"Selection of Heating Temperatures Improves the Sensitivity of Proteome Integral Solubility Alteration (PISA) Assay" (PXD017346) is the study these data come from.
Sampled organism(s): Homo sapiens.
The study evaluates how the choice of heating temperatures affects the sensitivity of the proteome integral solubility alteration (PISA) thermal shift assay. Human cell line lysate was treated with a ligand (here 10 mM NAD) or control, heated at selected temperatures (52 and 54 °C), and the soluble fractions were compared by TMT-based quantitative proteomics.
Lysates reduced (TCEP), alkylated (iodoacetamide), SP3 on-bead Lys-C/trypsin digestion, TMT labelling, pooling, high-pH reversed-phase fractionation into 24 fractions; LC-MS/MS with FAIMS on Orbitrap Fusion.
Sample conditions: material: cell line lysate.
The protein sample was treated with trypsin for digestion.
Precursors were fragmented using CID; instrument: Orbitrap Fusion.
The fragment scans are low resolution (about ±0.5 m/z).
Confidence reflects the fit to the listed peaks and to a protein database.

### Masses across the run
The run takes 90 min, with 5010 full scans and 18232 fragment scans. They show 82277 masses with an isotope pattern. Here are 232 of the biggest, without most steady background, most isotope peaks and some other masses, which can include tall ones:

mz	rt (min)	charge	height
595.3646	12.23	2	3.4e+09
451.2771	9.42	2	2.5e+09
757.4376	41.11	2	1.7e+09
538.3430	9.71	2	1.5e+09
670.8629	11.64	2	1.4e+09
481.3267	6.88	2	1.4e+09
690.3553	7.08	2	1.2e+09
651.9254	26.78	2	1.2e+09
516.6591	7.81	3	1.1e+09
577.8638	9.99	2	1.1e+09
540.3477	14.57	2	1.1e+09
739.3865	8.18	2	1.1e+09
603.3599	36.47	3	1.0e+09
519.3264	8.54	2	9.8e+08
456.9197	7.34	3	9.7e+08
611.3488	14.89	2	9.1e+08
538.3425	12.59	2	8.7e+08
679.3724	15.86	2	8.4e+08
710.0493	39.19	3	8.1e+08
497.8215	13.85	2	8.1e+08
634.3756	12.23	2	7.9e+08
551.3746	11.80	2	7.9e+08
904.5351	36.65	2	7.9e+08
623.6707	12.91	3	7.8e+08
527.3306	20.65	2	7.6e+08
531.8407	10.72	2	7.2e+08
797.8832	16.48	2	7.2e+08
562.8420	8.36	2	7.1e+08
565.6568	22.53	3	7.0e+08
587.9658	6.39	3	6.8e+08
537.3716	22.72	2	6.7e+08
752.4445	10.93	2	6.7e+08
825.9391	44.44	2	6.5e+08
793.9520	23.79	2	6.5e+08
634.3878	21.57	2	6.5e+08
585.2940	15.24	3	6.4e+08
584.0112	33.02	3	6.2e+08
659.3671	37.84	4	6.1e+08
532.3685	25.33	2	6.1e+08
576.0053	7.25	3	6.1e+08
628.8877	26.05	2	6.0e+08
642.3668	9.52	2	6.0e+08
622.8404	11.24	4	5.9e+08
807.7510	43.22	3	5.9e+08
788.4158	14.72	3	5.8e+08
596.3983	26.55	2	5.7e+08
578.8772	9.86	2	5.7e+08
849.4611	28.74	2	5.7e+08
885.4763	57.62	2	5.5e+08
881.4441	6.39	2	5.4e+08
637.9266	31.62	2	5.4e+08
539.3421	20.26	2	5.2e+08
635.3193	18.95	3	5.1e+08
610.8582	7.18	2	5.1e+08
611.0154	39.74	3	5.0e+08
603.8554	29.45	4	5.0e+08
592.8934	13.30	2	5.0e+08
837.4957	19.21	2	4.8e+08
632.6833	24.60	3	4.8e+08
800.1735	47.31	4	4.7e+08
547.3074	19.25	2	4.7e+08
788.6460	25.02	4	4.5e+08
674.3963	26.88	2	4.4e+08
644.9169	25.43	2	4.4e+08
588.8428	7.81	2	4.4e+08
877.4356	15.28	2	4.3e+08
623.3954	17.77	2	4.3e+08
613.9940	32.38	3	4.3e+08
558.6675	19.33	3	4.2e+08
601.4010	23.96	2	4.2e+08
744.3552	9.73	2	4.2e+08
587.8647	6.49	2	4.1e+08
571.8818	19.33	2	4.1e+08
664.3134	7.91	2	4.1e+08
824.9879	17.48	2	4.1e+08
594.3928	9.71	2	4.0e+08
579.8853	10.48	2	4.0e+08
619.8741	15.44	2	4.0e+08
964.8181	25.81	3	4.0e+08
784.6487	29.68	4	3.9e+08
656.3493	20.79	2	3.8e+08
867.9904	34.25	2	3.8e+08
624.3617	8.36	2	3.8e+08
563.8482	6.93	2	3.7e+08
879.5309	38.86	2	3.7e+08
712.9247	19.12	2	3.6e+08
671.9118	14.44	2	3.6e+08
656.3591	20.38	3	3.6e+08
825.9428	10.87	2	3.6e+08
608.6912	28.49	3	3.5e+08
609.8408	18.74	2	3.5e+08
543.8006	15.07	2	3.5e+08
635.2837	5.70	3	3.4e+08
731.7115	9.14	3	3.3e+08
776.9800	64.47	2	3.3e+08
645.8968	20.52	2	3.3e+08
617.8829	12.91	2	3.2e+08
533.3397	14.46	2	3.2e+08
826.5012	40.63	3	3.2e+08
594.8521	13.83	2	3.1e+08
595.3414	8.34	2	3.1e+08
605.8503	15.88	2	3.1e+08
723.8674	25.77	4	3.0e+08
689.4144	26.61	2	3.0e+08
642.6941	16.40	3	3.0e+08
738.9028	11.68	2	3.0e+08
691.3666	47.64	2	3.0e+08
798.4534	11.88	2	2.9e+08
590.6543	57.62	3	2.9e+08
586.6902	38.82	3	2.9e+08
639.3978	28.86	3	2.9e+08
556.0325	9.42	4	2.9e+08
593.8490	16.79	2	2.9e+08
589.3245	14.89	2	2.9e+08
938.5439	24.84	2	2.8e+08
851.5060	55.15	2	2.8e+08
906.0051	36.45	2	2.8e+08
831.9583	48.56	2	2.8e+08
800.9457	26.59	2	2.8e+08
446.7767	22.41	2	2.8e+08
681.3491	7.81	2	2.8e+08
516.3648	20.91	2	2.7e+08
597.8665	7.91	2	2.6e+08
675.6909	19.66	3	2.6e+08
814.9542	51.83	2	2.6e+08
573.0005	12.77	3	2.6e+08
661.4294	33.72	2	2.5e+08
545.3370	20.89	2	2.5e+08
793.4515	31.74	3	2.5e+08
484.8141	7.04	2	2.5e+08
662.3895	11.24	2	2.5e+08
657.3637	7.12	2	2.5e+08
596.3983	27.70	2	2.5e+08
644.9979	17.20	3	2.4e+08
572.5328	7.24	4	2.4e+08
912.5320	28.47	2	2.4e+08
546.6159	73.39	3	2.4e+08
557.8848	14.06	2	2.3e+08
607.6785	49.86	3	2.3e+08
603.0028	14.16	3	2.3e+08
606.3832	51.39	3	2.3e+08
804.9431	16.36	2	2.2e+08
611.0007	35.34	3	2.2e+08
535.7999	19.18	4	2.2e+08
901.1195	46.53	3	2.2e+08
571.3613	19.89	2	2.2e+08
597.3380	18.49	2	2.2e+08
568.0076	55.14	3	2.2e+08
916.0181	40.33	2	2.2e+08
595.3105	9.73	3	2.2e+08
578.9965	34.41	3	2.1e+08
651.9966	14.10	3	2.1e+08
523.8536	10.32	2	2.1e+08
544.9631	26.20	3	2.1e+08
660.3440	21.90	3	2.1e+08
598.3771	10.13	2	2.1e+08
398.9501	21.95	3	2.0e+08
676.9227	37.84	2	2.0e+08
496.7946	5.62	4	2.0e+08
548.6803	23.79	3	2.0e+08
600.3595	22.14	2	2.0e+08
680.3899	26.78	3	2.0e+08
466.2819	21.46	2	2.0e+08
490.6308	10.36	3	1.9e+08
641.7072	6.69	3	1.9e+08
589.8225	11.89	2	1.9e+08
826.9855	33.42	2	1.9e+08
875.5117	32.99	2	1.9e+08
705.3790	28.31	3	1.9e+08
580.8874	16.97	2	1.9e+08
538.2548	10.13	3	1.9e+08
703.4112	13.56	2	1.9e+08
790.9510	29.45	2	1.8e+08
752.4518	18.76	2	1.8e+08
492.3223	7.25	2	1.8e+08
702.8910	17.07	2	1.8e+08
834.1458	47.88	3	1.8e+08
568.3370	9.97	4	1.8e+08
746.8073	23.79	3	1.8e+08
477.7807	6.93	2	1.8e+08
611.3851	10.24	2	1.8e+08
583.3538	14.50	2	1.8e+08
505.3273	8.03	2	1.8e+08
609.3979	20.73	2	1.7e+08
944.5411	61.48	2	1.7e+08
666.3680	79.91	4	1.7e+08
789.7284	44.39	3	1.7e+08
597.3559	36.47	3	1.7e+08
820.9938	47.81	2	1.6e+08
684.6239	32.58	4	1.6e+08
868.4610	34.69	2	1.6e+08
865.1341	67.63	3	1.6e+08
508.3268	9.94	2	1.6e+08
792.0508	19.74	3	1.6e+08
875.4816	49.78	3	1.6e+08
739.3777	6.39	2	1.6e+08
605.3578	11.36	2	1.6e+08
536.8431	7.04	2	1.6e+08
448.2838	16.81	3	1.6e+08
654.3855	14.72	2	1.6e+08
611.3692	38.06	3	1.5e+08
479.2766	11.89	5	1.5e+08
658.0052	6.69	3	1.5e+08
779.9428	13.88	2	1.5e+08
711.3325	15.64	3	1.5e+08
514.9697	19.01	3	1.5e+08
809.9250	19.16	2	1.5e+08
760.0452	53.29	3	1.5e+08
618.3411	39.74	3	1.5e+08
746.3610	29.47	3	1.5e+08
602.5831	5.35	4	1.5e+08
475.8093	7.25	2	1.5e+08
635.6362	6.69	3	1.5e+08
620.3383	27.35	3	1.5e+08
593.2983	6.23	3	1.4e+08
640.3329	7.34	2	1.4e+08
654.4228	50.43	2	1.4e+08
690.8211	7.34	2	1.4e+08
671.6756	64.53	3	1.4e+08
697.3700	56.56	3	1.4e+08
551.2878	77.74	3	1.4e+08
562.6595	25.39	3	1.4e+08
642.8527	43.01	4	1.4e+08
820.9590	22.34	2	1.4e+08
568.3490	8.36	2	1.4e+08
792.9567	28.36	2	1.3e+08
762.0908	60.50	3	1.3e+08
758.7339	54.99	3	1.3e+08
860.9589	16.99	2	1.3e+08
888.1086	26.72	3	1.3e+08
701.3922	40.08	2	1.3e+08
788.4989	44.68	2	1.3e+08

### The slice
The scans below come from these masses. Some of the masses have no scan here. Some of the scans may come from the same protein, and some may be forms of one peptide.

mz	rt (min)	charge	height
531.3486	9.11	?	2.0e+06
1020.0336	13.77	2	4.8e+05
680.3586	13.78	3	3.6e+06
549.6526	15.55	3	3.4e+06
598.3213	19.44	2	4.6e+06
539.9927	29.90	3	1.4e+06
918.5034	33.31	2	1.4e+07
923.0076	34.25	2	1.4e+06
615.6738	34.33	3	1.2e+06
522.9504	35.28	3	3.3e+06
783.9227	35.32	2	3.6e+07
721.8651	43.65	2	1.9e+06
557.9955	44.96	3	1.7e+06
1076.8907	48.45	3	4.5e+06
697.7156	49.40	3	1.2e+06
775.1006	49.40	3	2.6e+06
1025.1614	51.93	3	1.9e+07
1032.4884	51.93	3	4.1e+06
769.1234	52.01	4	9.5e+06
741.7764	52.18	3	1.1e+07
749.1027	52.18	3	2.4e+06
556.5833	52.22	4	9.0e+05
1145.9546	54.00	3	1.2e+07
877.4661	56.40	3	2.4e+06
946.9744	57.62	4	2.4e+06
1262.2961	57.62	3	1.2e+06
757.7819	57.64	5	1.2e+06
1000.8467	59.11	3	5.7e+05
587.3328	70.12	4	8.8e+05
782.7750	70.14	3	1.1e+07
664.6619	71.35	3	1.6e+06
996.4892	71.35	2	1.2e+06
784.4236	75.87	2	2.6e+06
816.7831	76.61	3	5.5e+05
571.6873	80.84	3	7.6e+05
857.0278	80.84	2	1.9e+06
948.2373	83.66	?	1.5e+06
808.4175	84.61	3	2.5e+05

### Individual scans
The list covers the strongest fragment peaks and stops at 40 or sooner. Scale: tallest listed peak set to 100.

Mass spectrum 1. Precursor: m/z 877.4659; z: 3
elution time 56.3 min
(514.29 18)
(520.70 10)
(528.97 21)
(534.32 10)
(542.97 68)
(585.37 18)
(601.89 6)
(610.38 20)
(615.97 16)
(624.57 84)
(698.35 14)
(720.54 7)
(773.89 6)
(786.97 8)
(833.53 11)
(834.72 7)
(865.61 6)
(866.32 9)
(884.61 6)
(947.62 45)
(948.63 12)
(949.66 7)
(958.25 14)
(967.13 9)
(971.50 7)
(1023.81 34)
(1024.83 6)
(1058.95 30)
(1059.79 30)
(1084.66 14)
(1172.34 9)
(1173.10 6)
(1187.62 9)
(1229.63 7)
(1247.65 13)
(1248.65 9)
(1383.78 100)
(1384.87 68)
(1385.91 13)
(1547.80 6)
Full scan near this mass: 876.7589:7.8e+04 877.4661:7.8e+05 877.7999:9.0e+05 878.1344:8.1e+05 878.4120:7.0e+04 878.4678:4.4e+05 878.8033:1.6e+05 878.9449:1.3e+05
Peak identities:
ion	m/z
y4	514.29
y5	585.37
y6	698.35
y7	884.61
y8	971.50
y10	1187.62
y12	1383.78
y13++	773.89
b4	720.54
b5	833.53
b6	947.62
b7	1084.66
b7++	542.97
b8	1247.65
b8++	624.57
b11++	786.97
b14++	967.13
b15++	1023.81
b16++	1058.95
b18++	1172.34
b8-H2O	1229.63
b14-H2O++	958.25
b5 isotope	834.72
b6 isotope	948.63
b8 isotope	1248.65
y12 isotope	1384.87
Top candidate: (+229.16)-IETFLNHYPVESSWIAPELR, confident, 99%
Source protein: ATP-dependent RNA helicase DHX30 (DHX30, Q7L2E3)

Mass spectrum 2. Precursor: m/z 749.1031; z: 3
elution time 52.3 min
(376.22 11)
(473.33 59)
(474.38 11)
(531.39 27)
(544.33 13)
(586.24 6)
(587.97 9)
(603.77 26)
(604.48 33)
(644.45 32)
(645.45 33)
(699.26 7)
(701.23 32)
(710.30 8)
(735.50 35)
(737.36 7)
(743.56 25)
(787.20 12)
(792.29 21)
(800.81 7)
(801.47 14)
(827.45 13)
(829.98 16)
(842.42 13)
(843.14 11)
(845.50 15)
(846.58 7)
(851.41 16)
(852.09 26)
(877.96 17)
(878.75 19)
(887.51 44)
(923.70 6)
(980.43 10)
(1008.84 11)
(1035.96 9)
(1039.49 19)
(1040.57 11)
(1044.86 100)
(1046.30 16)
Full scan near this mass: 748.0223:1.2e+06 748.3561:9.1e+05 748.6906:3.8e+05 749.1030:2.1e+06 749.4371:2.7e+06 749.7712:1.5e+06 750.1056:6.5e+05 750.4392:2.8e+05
Peak identities: no ion series assigned
Top candidate: no confident match

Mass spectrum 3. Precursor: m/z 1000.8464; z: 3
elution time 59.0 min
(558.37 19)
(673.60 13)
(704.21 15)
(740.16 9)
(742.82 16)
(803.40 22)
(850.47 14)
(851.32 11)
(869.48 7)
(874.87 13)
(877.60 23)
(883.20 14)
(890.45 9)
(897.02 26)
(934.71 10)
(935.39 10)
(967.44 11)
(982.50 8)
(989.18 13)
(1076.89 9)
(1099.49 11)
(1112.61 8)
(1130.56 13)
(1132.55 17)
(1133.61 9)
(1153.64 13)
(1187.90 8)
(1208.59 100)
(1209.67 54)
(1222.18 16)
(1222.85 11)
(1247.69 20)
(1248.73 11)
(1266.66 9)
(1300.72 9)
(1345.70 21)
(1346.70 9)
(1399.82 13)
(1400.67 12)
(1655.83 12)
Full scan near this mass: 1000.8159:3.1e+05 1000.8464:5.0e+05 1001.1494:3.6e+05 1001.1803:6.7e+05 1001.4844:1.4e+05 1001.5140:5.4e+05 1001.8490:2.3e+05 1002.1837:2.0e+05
Peak identities:
ion	m/z
y7	869.48
y8	982.50
y10	1208.59
y11	1345.70
y11++	673.60
y21++	1222.18
b3	558.37
b8	967.44
b9	1153.64
b10	1300.72
b11	1399.82
b13	1655.83
b14++	897.02
b19++	1187.90
y10 isotope	1209.67
y11 isotope	1346.70
b11 isotope	1400.67
Top candidate: (+229.16)-TLNPSPAGWFVQQHPELELMSSFR, confident, 99%
Source protein: Serine/threonine-protein kinase 11-interacting protein (STK11IP, Q8N1F8)

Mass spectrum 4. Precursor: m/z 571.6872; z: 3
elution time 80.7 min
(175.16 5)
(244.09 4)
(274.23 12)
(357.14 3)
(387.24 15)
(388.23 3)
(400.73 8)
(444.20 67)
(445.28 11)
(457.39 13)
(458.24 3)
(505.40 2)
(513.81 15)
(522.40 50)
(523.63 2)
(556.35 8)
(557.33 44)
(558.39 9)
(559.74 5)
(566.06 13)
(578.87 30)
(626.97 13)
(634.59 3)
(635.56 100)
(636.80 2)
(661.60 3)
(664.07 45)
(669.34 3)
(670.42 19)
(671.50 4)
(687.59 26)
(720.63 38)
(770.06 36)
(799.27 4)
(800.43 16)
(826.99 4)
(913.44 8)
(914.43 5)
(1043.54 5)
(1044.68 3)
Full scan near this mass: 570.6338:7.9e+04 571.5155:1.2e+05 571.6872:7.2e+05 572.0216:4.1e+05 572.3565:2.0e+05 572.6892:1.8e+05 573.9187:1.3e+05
Peak identities:
ion	m/z
y1	175.16
y2	274.23
y3	387.24
y4	444.20
y5	557.33
y6	670.42
y7	799.27
y8	913.44
y8++	457.39
y9++	513.81
b5	687.59
b6	800.43
b8	1043.54
b8++	522.40
b9++	578.87
b10++	635.56
b11++	664.07
b12++	720.63
b13++	770.06
b4-H2O	556.35
b5-H2O	669.34
precursor-H2O+++	566.06
y3 isotope	388.23
y4 isotope	445.28
y5 isotope	558.39
y6 isotope	671.50
b8 isotope	1044.68
Top candidate: (+229.16)-ISGSILNELIGLVR, confident, 99%
Source protein: Cullin-associated NEDD8-dissociated protein 1 (CAND1, Q86VP6)

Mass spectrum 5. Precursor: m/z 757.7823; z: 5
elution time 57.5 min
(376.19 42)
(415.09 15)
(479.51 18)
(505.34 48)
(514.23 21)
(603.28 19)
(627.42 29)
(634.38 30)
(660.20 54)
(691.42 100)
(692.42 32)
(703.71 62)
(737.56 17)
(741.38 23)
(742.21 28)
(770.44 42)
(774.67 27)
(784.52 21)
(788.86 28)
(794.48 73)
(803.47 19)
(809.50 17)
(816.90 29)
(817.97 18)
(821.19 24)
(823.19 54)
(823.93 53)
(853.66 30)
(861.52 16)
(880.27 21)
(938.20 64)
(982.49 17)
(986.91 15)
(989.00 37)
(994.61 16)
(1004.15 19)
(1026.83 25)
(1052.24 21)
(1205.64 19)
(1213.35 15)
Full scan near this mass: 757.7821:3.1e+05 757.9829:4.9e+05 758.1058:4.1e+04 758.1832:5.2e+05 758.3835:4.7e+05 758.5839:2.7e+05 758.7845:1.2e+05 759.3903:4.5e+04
Peak identities:
ion	m/z
y1	376.19
y2	505.34
y3	634.38
y4	691.42
y19+++	794.48
y20+++	823.19
b4	514.23
b5	627.42
b6	741.38
b10	1205.64
b10++	603.28
b22++	1213.35
y4 isotope	692.42
Top candidate: (+229.16)-GGVALNSFDDLSPDC(+57.02)LGHAGLVYEYTLGEEK(+229.16), fairly confident, 90%
Source protein: T-complex protein 1 subunit zeta (CCT6A, P40227)

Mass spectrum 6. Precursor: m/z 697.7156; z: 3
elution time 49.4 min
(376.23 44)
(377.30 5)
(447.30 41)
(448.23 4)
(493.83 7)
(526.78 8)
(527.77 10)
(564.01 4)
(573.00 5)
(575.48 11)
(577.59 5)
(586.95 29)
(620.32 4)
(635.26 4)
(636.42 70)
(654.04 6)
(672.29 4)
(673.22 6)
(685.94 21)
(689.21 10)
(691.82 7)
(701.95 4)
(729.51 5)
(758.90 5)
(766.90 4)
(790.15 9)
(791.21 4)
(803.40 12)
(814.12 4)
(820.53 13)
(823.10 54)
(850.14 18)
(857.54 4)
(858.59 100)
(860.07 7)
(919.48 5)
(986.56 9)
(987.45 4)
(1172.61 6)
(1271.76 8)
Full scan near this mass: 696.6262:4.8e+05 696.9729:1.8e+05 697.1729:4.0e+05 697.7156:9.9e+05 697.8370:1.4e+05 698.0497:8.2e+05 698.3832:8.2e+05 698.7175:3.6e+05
Peak identities:
ion	m/z
y1	376.23
y2	447.30
y3	575.48
y4	689.21
y5	820.53
y6	919.48
y11++	766.90
b5	729.51
b6	857.54
b7	986.56
b7++	493.83
b8	1172.61
b8++	586.95
b9	1271.76
b9++	636.42
b10++	701.95
b11++	758.90
b12++	823.10
b13++	858.59
y5-NH3	803.40
b12-H2O++	814.12
precursor-H2O+++	691.82
y1 isotope	377.30
y2 isotope	448.23
b7 isotope	987.45
Top candidate: (+229.16)-ITDAVQEWVMNQAK(+229.16), confident, 99%
Source protein: CTP synthase 2 (CTPS2, Q9NRF8)

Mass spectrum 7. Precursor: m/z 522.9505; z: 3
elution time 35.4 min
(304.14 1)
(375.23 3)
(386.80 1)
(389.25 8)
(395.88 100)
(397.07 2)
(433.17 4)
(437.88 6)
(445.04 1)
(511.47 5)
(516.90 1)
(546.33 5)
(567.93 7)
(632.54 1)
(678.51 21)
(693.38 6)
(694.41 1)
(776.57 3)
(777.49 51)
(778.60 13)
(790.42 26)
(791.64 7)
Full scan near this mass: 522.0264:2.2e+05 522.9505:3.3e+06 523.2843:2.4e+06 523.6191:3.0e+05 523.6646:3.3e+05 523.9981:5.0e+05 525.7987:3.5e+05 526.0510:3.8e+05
Peak identities:
ion	m/z
y2	304.14
y3	433.17
y4	546.33
y5	693.38
y6	790.42
y6++	395.88
b4	678.51
b5	777.49
b5++	389.25
b6++	437.88
b7++	511.47
b8++	567.93
y5 isotope	694.41
b5 isotope	778.60
Top candidate: (+229.16)-LYGDVPFIEER, confident, 99%
Source protein: CTP synthase 2 (CTPS2, Q9NRF8)

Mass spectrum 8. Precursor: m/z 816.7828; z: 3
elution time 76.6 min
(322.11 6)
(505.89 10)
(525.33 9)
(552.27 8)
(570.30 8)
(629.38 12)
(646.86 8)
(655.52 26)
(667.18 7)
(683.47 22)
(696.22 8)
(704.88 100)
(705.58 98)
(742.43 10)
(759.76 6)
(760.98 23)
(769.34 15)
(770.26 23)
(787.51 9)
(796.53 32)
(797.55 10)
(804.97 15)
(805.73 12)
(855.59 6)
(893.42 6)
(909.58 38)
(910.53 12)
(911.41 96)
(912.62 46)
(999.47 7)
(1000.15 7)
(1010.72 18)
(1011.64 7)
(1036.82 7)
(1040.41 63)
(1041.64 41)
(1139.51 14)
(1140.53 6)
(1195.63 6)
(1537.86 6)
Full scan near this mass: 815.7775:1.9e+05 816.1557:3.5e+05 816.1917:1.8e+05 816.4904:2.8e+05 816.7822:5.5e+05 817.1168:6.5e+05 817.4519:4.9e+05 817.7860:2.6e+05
Peak identities:
ion	m/z
y2	322.11
y4	552.27
y5	667.18
y7	911.41
y8	1040.41
y9	1139.51
y13++	770.26
b4	683.47
b5	796.53
b6	909.58
b7	1010.72
b7++	505.89
b9	1195.63
b10++	655.52
b11++	704.88
b12	1537.86
b12++	769.34
b16++	999.47
y7-H2O	893.42
y9++ or b3	570.30
b5 isotope	797.55
b6 isotope	910.53
b7 isotope	1011.64
y9 isotope	1140.53
Top candidate: (+229.16)-NLLLLLTGQNVEPFDTEFR, confident, 99%
Source protein: Protein FAM83F (FAM83F, Q8NEG4)

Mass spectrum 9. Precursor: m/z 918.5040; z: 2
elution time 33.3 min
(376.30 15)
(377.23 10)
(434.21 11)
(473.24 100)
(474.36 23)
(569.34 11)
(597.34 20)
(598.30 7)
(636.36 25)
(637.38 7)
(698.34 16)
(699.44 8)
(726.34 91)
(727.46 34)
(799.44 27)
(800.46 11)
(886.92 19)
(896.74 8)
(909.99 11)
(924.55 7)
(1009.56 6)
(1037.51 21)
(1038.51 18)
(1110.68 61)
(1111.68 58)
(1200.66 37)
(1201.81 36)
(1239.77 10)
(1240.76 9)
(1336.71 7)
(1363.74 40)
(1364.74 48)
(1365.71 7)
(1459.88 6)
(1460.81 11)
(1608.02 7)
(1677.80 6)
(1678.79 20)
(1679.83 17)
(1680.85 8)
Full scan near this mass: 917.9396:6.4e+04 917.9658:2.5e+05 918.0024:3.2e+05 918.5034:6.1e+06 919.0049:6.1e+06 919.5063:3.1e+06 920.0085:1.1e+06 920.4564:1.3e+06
Peak identities:
ion	m/z
y1	376.30
y2	473.24
y3	636.36
y4	799.44
y7	1110.68
y8	1239.77
y10	1459.88
b1	377.23
b2	434.21
b3	597.34
b4	726.34
b6	924.55
b7	1037.51
b8	1200.66
b9	1363.74
b10	1460.81
a3	569.34
a4	698.34
a7	1009.56
y2 isotope	474.36
b3 isotope	598.30
y3 isotope	637.38
b4 isotope	727.46
y4 isotope	800.46
y8 isotope	1240.76
Top candidate: (+229.16)-FGYEPTIYYPK(+229.16), confident, 99%
Source protein: NAD(P)H-hydrate epimerase (NAXE, Q8NCW5)

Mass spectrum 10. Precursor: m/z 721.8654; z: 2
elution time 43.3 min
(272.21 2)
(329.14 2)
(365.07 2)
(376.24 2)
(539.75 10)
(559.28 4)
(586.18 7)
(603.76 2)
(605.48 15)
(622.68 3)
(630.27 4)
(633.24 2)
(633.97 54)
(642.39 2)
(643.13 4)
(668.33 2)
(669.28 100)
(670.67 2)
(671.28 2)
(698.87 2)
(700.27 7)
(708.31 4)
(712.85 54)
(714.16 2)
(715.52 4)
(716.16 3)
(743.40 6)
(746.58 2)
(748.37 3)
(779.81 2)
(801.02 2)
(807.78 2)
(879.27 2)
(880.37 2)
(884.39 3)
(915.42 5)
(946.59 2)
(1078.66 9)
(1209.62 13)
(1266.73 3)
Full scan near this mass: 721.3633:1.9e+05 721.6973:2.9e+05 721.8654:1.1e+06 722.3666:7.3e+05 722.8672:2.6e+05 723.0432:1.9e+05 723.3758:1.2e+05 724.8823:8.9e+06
Peak identities:
ion	m/z
y4	365.07
y6	643.13
y7	700.27
y9	884.39
b1	329.14
b3	559.28
b4	630.27
b5	743.40
b7	915.42
b8	1078.66
b9	1209.62
b10	1266.73
a5	715.52
precursor-H2O++	712.85
Top candidate: (+229.16)-VVMALGDYMGAS, confident, 99%
Source protein: Eukaryotic initiation factor 4A-I (EIF4A1, P60842)

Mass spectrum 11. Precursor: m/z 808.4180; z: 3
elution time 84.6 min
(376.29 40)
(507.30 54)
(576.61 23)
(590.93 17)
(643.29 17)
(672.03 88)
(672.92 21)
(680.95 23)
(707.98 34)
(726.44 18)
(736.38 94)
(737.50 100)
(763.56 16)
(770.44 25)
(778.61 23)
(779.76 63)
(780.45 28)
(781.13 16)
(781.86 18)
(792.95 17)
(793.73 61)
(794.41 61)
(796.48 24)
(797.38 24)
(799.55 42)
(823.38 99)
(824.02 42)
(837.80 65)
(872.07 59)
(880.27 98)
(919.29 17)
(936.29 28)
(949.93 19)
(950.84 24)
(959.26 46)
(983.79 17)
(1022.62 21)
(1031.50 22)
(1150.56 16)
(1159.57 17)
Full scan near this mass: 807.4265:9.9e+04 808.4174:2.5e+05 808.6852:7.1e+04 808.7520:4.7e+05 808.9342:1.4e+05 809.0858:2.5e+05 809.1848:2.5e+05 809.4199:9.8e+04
Peak identities: no ion series assigned
Top candidate: no peptide assigned

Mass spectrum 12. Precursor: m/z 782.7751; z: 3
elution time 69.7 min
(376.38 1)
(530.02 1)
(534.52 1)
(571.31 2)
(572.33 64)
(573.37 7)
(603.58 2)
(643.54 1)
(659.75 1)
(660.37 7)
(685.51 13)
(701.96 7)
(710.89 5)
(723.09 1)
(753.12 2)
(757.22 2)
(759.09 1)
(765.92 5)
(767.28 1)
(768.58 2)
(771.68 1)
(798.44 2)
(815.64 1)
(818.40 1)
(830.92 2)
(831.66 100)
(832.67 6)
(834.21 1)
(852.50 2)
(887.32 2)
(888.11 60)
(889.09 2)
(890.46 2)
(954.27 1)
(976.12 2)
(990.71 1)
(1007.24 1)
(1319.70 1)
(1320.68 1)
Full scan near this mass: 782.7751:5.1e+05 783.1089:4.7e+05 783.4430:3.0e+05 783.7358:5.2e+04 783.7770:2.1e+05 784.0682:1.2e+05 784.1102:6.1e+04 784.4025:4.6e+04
Peak identities:
ion	m/z
y3	572.33
y4	685.51
y5	798.44
y8++	571.31
b10	1319.70
b10++	660.37
b11++	710.89
b13++	831.66
b14++	888.11
b11-H2O++	701.96
b12-H2O++	765.92
y3 isotope	573.37
b10 isotope	1320.68
Top candidate: (+229.16)-GVAC(+57.02)NPAC(+57.02)FITQLLPVK(+229.16), fairly confident, 90%
Source protein: Alpha-galactosidase A (GLA, P06280)

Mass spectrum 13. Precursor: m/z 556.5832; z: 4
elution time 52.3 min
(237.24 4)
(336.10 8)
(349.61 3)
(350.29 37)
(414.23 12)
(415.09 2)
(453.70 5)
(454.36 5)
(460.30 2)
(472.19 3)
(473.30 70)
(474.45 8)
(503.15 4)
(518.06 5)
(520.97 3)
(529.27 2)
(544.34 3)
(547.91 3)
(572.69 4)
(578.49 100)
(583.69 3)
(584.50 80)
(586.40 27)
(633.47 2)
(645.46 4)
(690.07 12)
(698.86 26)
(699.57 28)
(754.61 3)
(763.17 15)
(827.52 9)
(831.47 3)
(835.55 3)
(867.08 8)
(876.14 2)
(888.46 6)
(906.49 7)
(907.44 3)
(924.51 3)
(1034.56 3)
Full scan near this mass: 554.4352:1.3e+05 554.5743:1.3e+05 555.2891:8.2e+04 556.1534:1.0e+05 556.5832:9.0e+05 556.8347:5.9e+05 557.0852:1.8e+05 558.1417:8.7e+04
Peak identities:
ion	m/z
y2	473.30
y3	544.34
y4	645.46
y11++	698.86
y12++	763.17
b3	472.19
b4	529.27
b5	586.40
b6++	350.29
b7	827.52
b11++	633.47
b16++	876.14
b3-H2O	454.36
b8-H2O	906.49
b16-H2O++	867.08
b7++ or y6-H2O++	414.23
b12++ or y11-H2O++	690.07
y2 isotope	474.45
Top candidate: (+229.16)-GNAGGIQPDLLISLTAPK(+229.16), confident, 99%
Source protein: NAD(P)H-hydrate epimerase (NAXE, Q8NCW5)

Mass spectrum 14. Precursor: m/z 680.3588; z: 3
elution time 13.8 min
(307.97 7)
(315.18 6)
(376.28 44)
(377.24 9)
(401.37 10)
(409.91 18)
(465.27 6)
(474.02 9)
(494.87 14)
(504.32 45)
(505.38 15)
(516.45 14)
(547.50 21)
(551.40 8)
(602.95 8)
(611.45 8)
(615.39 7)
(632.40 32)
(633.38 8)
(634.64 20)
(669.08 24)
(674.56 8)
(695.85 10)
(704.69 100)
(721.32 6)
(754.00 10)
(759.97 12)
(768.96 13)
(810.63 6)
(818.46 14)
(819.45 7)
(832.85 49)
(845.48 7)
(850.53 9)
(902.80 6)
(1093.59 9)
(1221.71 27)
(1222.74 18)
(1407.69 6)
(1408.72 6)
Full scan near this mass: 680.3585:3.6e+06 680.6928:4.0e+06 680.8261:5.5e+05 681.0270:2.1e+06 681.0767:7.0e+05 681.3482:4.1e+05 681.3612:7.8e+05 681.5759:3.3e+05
Peak identities:
ion	m/z
y1	376.28
y2	504.32
y3	632.40
y4	818.46
y4++	409.91
y10++	759.97
b4	721.32
b5	850.53
b7	1093.59
b7++	547.50
b8	1221.71
b8++	611.45
b9	1407.69
b9++	704.69
b11++	832.85
y3-NH3	615.39
y5++ or b6-H2O++	474.02
precursor-H2O+++	674.56
y1 isotope	377.24
y2 isotope	505.38
y3 isotope	633.38
y4 isotope	819.45
b8 isotope	1222.74
b9 isotope	1408.72
Top candidate: (+229.16)-QYLSENEQWQQK(+229.16), confident, 99%
Source protein: Centromere protein F (CENPF, P49454)

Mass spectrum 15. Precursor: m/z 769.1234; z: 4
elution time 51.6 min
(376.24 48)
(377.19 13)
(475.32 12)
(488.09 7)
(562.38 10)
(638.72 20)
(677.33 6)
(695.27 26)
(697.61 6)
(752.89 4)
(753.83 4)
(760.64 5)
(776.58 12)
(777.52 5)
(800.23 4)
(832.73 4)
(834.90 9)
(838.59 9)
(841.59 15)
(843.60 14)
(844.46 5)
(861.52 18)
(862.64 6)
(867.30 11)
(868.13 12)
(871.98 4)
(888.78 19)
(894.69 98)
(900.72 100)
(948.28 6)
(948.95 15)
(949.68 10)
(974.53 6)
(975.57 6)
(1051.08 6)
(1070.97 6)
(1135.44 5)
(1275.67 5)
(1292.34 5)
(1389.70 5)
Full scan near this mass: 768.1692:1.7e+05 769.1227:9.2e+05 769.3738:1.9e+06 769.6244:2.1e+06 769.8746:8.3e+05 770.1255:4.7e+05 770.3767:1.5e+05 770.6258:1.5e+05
Peak identities:
ion	m/z
y1	376.24
y2	475.32
y3	562.38
y4	677.33
y12++	843.60
b5	861.52
b6	974.53
b9	1275.67
b11++	776.58
b14++	948.95
y11-H2O++	752.89
y1 isotope	377.19
b5 isotope	862.64
Top candidate: (+229.16)-SPWNFLGDELYEQSDEEQDSVK(+229.16), fairly confident, 90%
Source protein: Putative lipid scramblase CLPTM1 (CLPTM1, O96005)

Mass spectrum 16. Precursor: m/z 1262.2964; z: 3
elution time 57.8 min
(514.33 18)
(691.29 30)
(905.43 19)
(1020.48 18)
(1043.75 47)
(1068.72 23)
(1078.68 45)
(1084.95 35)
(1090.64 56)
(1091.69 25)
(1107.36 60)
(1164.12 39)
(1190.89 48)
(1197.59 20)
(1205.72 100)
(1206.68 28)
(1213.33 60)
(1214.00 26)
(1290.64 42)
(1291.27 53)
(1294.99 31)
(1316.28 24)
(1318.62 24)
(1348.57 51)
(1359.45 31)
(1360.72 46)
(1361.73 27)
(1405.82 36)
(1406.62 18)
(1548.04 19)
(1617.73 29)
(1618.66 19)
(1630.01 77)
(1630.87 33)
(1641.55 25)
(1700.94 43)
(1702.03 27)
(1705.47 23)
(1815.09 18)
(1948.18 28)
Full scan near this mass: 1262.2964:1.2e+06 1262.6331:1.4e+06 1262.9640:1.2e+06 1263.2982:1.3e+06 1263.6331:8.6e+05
Same neutral mass as scan 5, at another charge and at about the same time. Recurring here: that scan's b4, b10, b22++ and y4.
Peak identities:
ion	m/z
y4	691.29
y6	905.43
y7	1068.72
y8	1197.59
y9	1360.72
y12	1630.01
y13	1700.94
y17++	1084.95
y19++	1190.89
y21++	1290.64
y22++	1348.57
b4	514.33
b9	1090.64
b10	1205.72
b11	1318.62
b14	1617.73
b17	1948.18
b19++	1078.68
b20++	1107.36
b22++	1213.33
b23++	1294.99
b24++	1359.45
b27++	1548.04
b30++	1705.47
b12 or y23++	1405.82
b9 isotope	1091.69
b10 isotope	1206.68
y9 isotope	1361.73
b14 isotope	1618.66
y12 isotope	1630.87
y13 isotope	1702.03
Top candidate: (+229.16)-GGVALNSFDDLSPDC(+57.02)LGHAGLVYEYTLGEEK(+229.16), confident, 99%
Source protein: T-complex protein 1 subunit zeta (CCT6A, P40227)

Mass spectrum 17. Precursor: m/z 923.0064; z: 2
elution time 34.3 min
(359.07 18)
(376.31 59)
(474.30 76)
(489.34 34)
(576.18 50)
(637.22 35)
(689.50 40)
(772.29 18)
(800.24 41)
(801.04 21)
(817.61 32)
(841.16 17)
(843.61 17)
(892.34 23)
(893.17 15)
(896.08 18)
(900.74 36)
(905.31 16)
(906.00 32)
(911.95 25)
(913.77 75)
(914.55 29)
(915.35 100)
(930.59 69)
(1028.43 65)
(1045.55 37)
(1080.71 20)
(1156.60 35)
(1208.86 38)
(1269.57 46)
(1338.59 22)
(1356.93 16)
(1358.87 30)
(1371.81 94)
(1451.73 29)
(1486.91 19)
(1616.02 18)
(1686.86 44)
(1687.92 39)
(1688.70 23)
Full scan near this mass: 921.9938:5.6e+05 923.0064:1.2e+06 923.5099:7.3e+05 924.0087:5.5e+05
Peak identities:
ion	m/z
y1	376.31
y2	489.34
y3	576.18
y4	689.50
y5	817.61
y6	930.59
y7	1045.55
y8	1208.86
y9	1371.81
y10	1486.91
b1	359.07
b2	474.30
b3	637.22
b4	800.24
b5	915.35
b6	1028.43
b7	1156.60
b8	1269.57
b9-H2O	1338.59
b10-H2O	1451.73
a4	772.29
precursor-H2O++	913.77
b4 isotope	801.04
Top candidate: (+229.16)-EDYYDIQLSIK(+229.16), confident, 99%
Source protein: Ubiquitin carboxyl-terminal hydrolase 7 (USP7, Q93009)

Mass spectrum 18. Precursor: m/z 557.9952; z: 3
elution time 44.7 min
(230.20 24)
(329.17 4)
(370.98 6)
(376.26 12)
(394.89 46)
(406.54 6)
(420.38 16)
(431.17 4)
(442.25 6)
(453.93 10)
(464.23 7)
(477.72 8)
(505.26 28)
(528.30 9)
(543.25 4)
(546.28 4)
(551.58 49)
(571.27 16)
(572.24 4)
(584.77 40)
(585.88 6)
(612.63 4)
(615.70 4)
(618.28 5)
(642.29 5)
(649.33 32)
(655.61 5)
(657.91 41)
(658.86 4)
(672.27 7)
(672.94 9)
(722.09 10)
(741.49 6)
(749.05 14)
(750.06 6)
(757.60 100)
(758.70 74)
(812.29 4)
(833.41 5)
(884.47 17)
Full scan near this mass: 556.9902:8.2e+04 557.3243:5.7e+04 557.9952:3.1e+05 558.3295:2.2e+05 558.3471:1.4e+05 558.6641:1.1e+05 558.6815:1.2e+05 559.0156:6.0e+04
Peak identities: no ion series assigned
Top candidate: not identified

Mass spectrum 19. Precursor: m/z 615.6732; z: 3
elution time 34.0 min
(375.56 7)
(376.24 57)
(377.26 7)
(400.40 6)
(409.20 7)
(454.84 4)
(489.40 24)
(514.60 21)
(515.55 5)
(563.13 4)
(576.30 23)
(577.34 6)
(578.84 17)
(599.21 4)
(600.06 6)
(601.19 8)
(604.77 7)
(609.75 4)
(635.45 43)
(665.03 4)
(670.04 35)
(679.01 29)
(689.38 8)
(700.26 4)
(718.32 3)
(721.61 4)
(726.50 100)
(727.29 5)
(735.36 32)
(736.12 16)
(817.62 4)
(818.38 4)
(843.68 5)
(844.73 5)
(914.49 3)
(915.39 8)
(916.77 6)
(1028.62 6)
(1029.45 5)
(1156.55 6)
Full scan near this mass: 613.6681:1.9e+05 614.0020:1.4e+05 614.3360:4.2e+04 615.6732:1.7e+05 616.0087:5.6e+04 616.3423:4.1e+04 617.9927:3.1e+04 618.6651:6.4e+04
Same neutral mass as scan 17, at another charge and at about the same time. Shared peaks include that scan's b5, b7, y1, y2, y3, y4 and y5.
Peak identities:
ion	m/z
y1	376.24
y2	489.40
y3	576.30
y4	689.38
y5	817.62
y5++	409.20
y8++	604.77
b5	915.39
b7	1156.55
b7++	578.84
b8++	635.45
b9++	679.01
b10++	735.36
b9-H2O++	670.04
b10-H2O++	726.50
b6++ or y7-H2O++	514.60
y1 isotope	377.26
y3 isotope	577.34
Top candidate: (+229.16)-EDYYDIQLSIK(+229.16), confident, 99%
Source protein: Ubiquitin carboxyl-terminal hydrolase 7 (USP7, Q93009)

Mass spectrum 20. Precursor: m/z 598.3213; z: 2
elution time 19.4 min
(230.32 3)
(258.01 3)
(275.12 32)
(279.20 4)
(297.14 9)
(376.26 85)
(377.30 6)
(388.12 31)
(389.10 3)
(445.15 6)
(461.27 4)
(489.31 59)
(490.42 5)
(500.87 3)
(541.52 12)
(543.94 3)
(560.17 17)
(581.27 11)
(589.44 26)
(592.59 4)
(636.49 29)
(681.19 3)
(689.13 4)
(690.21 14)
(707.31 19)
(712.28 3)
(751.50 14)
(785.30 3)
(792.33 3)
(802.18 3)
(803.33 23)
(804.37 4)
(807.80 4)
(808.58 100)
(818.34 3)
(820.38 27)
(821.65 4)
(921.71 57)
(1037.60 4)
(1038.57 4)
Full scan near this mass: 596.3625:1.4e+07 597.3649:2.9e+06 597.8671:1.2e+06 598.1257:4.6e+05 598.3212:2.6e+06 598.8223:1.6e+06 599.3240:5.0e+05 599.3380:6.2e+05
Peak identities:
ion	m/z
y1	376.26
y2	489.31
y3	636.49
y4	751.50
y5	808.58
y6	921.71
y6++	461.27
y7++	541.52
b2	275.12
b3	388.12
b4	445.15
b5	560.17
b6	707.31
b7	820.38
b2-NH3	258.01
b6-NH3	690.21
b7-NH3	803.33
a7	792.33
precursor-H2O++	589.44
y1 isotope	377.30
b3 isotope	389.10
y2 isotope	490.42
b7-NH3 isotope	804.37
Top candidate: NC(+57.02)IGDFLK(+229.16), confident, 99%
Source protein: Cullin-associated NEDD8-dissociated protein 1 (CAND1, Q86VP6)

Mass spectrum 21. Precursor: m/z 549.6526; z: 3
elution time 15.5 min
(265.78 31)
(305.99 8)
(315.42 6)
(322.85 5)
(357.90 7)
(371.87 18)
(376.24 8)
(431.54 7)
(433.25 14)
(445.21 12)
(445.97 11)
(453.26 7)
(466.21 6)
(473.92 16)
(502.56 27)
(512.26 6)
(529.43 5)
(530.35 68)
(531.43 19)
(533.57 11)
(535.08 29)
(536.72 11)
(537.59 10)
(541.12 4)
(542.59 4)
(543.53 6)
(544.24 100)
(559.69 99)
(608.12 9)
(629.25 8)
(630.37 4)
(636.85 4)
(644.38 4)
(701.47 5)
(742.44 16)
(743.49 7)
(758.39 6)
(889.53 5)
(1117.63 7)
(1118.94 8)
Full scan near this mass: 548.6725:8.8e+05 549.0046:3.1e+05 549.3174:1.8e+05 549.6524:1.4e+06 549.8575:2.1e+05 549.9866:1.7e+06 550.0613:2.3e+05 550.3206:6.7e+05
Peak identities:
ion	m/z
y1	376.24
y2	433.25
y3	530.35
y3++	265.78
y4	644.38
y4++	322.85
y5	701.47
y6	758.39
y7++	453.26
b2	466.21
b3	629.25
b4	742.44
b4++	371.87
b5	889.53
b5++	445.21
b6++	473.92
b7++	502.56
b8	1117.63
b8++	559.69
b9++	608.12
y3-H2O	512.26
y3 isotope	531.43
b3 isotope	630.37
b4 isotope	743.49
Top candidate: (+229.16)-VHYLFGGNPGK(+229.16), confident, 99%
Source protein: Muskelin (MKLN1, Q9UL63)

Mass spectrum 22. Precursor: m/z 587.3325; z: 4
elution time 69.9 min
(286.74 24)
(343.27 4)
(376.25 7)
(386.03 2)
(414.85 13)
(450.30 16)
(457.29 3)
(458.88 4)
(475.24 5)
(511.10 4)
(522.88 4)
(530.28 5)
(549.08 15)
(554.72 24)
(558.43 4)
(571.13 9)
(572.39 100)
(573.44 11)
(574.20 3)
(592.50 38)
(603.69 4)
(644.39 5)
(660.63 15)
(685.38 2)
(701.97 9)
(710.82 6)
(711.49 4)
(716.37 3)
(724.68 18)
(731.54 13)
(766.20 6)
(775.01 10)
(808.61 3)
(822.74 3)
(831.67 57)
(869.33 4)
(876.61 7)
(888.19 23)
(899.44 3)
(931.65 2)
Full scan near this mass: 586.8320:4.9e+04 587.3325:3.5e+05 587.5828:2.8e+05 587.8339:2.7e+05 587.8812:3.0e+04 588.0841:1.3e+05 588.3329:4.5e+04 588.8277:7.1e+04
Same neutral mass as scan 12, at another charge and at about the same time. Recurring here: scan 12's b10++, b11++, b13++, b14++, y3, y4 and y8++.
Peak identities:
ion	m/z
y1	376.25
y2	475.24
y3	572.39
y3++	286.74
y4	685.38
y4++	343.27
y8++	571.13
y9++	644.39
y10++	724.68
y12++	808.61
b5	731.54
b6++	414.85
b7	899.44
b7++	450.30
b8++	530.28
b10++	660.63
b11++	710.82
b12++	775.01
b13++	831.67
b14++	888.19
b11-H2O++	701.97
y3 isotope	573.44
Top candidate: (+229.16)-GVAC(+57.02)NPAC(+57.02)FITQLLPVK(+229.16), confident, 99%
Source protein: Alpha-galactosidase A (GLA, P06280)

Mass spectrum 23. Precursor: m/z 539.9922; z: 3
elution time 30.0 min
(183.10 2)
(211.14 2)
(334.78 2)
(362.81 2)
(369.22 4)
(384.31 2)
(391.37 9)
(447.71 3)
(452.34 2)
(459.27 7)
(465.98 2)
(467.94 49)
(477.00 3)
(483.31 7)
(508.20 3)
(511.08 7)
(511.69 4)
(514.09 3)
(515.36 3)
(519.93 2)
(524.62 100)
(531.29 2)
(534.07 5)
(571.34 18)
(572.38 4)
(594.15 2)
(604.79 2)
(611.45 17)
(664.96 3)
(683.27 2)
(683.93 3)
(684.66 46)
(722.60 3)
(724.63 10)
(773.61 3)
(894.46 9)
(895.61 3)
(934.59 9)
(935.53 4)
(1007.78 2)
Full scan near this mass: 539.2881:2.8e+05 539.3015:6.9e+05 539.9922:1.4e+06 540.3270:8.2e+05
Peak identities:
ion	m/z
y3	369.22
y4	483.31
y5	611.45
y6	724.63
y6++	362.81
y8	934.59
y8++	467.94
y9++	524.62
b3	571.34
b4	684.66
b5++	391.37
b6	894.46
b7	1007.78
b11++	722.60
b3 isotope	572.38
b6 isotope	895.61
y8 isotope	935.53
Top candidate: (+229.16)-ELVIPLIQNGHR, confident, 99%
Source protein: G-patch domain and KOW motifs-containing protein (GPKOW, Q92917)

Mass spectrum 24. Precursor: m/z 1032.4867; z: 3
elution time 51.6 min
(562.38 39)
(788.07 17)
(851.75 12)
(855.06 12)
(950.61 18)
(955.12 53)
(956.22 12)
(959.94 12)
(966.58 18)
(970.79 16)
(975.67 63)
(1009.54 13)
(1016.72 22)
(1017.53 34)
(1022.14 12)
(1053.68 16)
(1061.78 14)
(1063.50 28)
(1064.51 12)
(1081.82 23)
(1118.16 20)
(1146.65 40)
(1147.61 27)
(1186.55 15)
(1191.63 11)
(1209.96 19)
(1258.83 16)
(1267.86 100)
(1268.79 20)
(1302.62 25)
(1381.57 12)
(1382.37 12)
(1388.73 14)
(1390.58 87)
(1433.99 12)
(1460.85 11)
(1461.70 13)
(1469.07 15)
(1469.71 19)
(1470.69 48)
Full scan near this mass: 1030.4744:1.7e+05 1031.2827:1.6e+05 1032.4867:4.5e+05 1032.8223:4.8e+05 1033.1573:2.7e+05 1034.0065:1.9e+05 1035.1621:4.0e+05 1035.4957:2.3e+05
Peak identities:
ion	m/z
y3	562.38
y7	1063.50
y14++	975.67
y16++	1061.78
y17++	1118.16
y18++	1191.63
y21++	1390.58
b8	1146.65
b10	1388.73
b14++	959.94
b16++	1081.82
b18++	1209.96
b19++	1267.86
y14-H2O++	966.58
b14-H2O++	950.61
y7 isotope	1064.51
b8 isotope	1147.61
Top candidate: (+229.16)-SPWNFLGDELYEQSDEEQDSVK(+229.16) and a sodium ion in place of a proton (+21.982 Da), position not fixed by the fragments, tentative, 40%
Source protein: Putative lipid scramblase CLPTM1 (CLPTM1, O96005), if the peptide is right

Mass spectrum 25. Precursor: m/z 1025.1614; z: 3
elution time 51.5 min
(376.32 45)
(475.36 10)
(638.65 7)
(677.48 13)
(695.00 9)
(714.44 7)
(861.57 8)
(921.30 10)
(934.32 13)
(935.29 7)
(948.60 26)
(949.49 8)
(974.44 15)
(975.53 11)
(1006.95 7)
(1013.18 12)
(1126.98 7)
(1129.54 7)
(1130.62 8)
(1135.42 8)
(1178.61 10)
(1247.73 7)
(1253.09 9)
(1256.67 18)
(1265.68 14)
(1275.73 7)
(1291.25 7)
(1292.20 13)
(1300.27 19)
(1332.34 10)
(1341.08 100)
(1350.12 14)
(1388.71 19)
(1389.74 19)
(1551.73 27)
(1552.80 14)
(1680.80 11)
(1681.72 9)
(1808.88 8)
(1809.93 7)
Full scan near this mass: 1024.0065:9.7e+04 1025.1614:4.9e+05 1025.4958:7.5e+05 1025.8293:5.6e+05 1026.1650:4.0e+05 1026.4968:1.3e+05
Same neutral mass as scan 15, at another charge and at about the same time. The peaks in common include scan 15's b5, b6, b9, b14++, y1, y2 and y4.
Peak identities:
ion	m/z
y1	376.32
y2	475.36
y4	677.48
y6	934.32
y8	1178.61
y9	1265.68
b4	714.44
b5	861.57
b6	974.44
b9	1275.73
b10	1388.71
b10++	695.00
b11	1551.73
b12	1680.80
b13	1808.88
b14++	948.60
b17++	1135.42
b19++	1256.67
b20++	1300.27
y15-H2O++	1013.18
b8-NH3	1129.54
b20-H2O++	1291.25
b21-H2O++	1341.08
y6 isotope	935.29
b6 isotope	975.53
b10 isotope	1389.74
b11 isotope	1552.80
b12 isotope	1681.72
b13 isotope	1809.93
Top candidate: (+229.16)-SPWNFLGDELYEQSDEEQDSVK(+229.16), confident, 99%
Source protein: Putative lipid scramblase CLPTM1 (CLPTM1, O96005)

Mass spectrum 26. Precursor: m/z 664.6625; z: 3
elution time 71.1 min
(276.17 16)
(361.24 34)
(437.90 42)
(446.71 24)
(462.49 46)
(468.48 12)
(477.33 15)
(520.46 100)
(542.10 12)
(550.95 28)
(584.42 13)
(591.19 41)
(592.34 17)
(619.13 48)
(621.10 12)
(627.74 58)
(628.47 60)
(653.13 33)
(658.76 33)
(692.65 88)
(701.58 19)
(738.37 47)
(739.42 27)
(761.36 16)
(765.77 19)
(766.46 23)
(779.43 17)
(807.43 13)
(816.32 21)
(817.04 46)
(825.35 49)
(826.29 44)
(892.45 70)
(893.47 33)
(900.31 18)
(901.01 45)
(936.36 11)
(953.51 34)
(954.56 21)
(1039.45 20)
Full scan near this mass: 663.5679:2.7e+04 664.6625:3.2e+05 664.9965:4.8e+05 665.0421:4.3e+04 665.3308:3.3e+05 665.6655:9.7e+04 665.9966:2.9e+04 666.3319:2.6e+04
Peak identities:
ion	m/z
y2	361.24
y3	462.49
y4	591.19
y5	738.37
y6	825.35
y7	953.51
y7++	477.33
y8++	550.95
b5	779.43
b6	892.45
b6++	446.71
b7	1039.45
b7++	520.46
b8++	584.42
b9++	627.74
b10++	701.58
b11++	765.77
b12++	816.32
y7-H2O++	468.48
b5-H2O	761.36
b9-H2O++	619.13
b10-H2O++ or b4	692.65
y6-H2O or b12-H2O++	807.43
precursor-H2O+++	658.76
y4 isotope	592.34
y5 isotope	739.42
b6 isotope	893.47
y7 isotope	954.56
Top candidate: (+229.16)-DAFESLFQSFETWR, confident, 99%
Source protein: E3 ubiquitin-protein ligase TRIM13 (TRIM13, O60858)

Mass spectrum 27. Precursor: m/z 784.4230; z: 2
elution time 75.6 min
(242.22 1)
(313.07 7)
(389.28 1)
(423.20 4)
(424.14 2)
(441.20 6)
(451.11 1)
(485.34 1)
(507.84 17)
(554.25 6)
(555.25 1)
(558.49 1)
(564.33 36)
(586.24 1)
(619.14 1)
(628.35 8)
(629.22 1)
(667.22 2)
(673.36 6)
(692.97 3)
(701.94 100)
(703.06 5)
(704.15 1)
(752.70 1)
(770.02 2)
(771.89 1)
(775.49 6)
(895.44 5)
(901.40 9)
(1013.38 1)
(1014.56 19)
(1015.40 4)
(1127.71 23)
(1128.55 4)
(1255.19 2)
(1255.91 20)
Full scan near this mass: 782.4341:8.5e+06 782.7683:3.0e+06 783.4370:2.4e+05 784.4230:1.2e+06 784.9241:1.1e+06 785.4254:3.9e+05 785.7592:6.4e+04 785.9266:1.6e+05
Peak identities:
ion	m/z
y2	313.07
y3	441.20
y4	554.25
y5	667.22
y7	895.44
b4	673.36
b6	901.40
b7	1014.56
b8	1127.71
y3-H2O	423.20
precursor-H2O++	775.49
y4 isotope	555.25
b7 isotope	1015.40
b8 isotope	1128.55
Top candidate: (+229.16)-LNTDPMLLQFF, confident, 99%
Source protein: Ubiquitin carboxyl-terminal hydrolase 7 (USP7, Q93009)

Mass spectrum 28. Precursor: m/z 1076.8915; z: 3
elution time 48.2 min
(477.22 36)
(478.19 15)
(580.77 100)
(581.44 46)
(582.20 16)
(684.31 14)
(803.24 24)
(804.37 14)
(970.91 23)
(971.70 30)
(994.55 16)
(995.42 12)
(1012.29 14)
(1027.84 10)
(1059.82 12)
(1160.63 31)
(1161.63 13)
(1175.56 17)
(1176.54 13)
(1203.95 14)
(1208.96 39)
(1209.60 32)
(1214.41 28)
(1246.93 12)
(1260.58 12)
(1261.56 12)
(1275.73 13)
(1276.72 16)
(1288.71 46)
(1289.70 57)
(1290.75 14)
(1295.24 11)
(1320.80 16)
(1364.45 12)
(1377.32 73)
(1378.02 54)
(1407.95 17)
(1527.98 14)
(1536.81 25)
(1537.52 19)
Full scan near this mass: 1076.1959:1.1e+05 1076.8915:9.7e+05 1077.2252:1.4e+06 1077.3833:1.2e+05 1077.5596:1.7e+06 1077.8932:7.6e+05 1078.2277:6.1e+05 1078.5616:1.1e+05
Peak identities:
ion	m/z
y4	477.22
y7	803.24
y8	1160.63
y8++	580.77
y9	1275.73
y15++	970.91
y16++	1027.84
y20++	1246.93
b8	1175.56
b9	1288.71
b23++	1527.98
b7-H2O	994.55
y4 isotope	478.19
y7 isotope	804.37
b7-H2O isotope	995.42
y8 isotope	1161.63
b8 isotope	1176.54
Top candidate: (+229.16)-WSSFSSTYLPENILVDK(+229.16)PNDQSSR, fairly confident, 90%
Source protein: Muskelin (MKLN1, Q9UL63)

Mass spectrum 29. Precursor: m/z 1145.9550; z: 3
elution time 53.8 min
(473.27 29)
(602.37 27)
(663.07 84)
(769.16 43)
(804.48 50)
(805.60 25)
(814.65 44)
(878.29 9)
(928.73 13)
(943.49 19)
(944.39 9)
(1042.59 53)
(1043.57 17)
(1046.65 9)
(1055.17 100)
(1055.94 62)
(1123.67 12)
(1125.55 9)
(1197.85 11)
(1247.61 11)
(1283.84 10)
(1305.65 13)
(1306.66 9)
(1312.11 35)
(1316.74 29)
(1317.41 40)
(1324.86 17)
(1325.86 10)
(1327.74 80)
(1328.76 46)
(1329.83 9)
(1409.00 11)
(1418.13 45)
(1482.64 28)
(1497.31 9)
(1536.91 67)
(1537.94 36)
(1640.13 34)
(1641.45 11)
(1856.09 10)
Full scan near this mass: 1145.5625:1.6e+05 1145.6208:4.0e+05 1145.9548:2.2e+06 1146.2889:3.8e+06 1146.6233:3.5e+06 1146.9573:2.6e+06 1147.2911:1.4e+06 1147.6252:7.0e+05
Peak identities:
ion	m/z
y2	473.27
y5	804.48
y7	1324.86
y7++	663.07
y9	1536.91
y9++	769.16
y11++	878.29
y12	1856.09
y12++	928.73
y15++	1055.17
y17++	1197.85
y18++	1247.61
y19++	1312.11
y21++	1418.13
b4	602.37
b6	814.65
b7	943.49
b8	1042.59
b10	1327.74
b20++	1316.74
b23++	1482.64
b9-H2O	1123.67
b22++ or y21-H2O++	1409.00
y5 isotope	805.60
b7 isotope	944.39
b8 isotope	1043.57
y7 isotope	1325.86
b10 isotope	1328.76
y9 isotope	1537.94
Top candidate: (+229.16)-TLGTPDEVVWPGVTSMPDYK(+229.16)PSFPK(+229.16), confident, 99%
Source protein: Cyclin-dependent kinase 2 (CDK2, P24941)

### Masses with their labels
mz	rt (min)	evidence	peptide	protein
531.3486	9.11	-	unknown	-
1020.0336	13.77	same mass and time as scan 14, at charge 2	(+229.16)-QYLSENEQWQQK(+229.16)	CENPF
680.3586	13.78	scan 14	(+229.16)-QYLSENEQWQQK(+229.16)	CENPF
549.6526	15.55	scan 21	(+229.16)-VHYLFGGNPGK(+229.16)	MKLN1
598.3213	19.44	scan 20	NC(+57.02)IGDFLK(+229.16)	CAND1
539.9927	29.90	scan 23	(+229.16)-ELVIPLIQNGHR	GPKOW
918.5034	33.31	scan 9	(+229.16)-FGYEPTIYYPK(+229.16)	NAXE
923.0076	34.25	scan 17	(+229.16)-EDYYDIQLSIK(+229.16)	USP7
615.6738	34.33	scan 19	(+229.16)-EDYYDIQLSIK(+229.16)	USP7
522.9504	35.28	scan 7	(+229.16)-LYGDVPFIEER	CTPS2
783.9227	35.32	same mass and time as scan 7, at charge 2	(+229.16)-LYGDVPFIEER	CTPS2
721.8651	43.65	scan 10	(+229.16)-VVMALGDYMGAS	EIF4A1
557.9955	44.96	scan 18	unknown	-
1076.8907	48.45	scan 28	(+229.16)-WSSFSSTYLPENILVDK(+229.16)PNDQSSR	MKLN1
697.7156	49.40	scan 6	(+229.16)-ITDAVQEWVMNQAK(+229.16)	CTPS2
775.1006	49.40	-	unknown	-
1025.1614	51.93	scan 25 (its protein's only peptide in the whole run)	(+229.16)-SPWNFLGDELYEQSDEEQDSVK(+229.16)	CLPTM1 (rests on one peptide)
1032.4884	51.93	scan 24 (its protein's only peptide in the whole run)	(+229.16)-SPWNFLGDELYEQSDEEQDSVK(+229.16) + a sodium ion in place of a proton (+21.982 Da) (site open) (only a guess)	CLPTM1, if the peptide is right (rests on one peptide)
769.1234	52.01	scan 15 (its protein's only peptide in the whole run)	(+229.16)-SPWNFLGDELYEQSDEEQDSVK(+229.16)	CLPTM1 (rests on one peptide)
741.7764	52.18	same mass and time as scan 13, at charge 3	(+229.16)-GNAGGIQPDLLISLTAPK(+229.16)	NAXE
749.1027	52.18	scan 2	unknown	-
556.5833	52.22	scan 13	(+229.16)-GNAGGIQPDLLISLTAPK(+229.16)	NAXE
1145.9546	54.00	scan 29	(+229.16)-TLGTPDEVVWPGVTSMPDYK(+229.16)PSFPK(+229.16)	CDK2
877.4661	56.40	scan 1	(+229.16)-IETFLNHYPVESSWIAPELR	DHX30
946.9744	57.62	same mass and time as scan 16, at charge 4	(+229.16)-GGVALNSFDDLSPDC(+57.02)LGHAGLVYEYTLGEEK(+229.16)	CCT6A
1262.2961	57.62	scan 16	(+229.16)-GGVALNSFDDLSPDC(+57.02)LGHAGLVYEYTLGEEK(+229.16)	CCT6A
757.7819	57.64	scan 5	(+229.16)-GGVALNSFDDLSPDC(+57.02)LGHAGLVYEYTLGEEK(+229.16)	CCT6A
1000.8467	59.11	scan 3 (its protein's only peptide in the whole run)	(+229.16)-TLNPSPAGWFVQQHPELELMSSFR	STK11IP (rests on one peptide)
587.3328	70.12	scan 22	(+229.16)-GVAC(+57.02)NPAC(+57.02)FITQLLPVK(+229.16)	GLA
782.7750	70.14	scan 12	(+229.16)-GVAC(+57.02)NPAC(+57.02)FITQLLPVK(+229.16)	GLA
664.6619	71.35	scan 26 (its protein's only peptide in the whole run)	(+229.16)-DAFESLFQSFETWR	TRIM13 (rests on one peptide)
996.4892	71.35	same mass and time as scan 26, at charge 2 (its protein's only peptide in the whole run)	(+229.16)-DAFESLFQSFETWR	TRIM13 (rests on one peptide)
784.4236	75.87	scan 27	(+229.16)-LNTDPMLLQFF	USP7
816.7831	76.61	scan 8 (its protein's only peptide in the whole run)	(+229.16)-NLLLLLTGQNVEPFDTEFR	FAM83F (rests on one peptide)
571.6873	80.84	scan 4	(+229.16)-ISGSILNELIGLVR	CAND1
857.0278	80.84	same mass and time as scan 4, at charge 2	(+229.16)-ISGSILNELIGLVR	CAND1
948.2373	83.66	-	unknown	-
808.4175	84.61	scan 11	unknown	-

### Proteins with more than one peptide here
- Scans 4 and 20: 2 peptides of Cullin-associated NEDD8-dissociated protein 1 (CAND1, Q86VP6). These scans cover residues 730-743 and 1006-1013 of its 1230 residues.
- Scans 6 and 7: 2 peptides of CTP synthase 2 (CTPS2, Q9NRF8). These scans cover residues 117-130 and 467-477 of its 586 residues.
- Scans 9 and 13: 2 peptides of NAD(P)H-hydrate epimerase (NAXE, Q8NCW5). These scans cover residues 134-144 and 228-245 of its 288 residues.
- Scans 17, 19 and 27: 2 peptides of Ubiquitin carboxyl-terminal hydrolase 7 (USP7, Q93009). These scans cover residues 345-355 and 830-840 of its 1102 residues.
- Scans 21 and 28: 2 peptides of Muskelin (MKLN1, Q9UL63). These scans cover residues 23-46 and 597-607 of its 735 residues.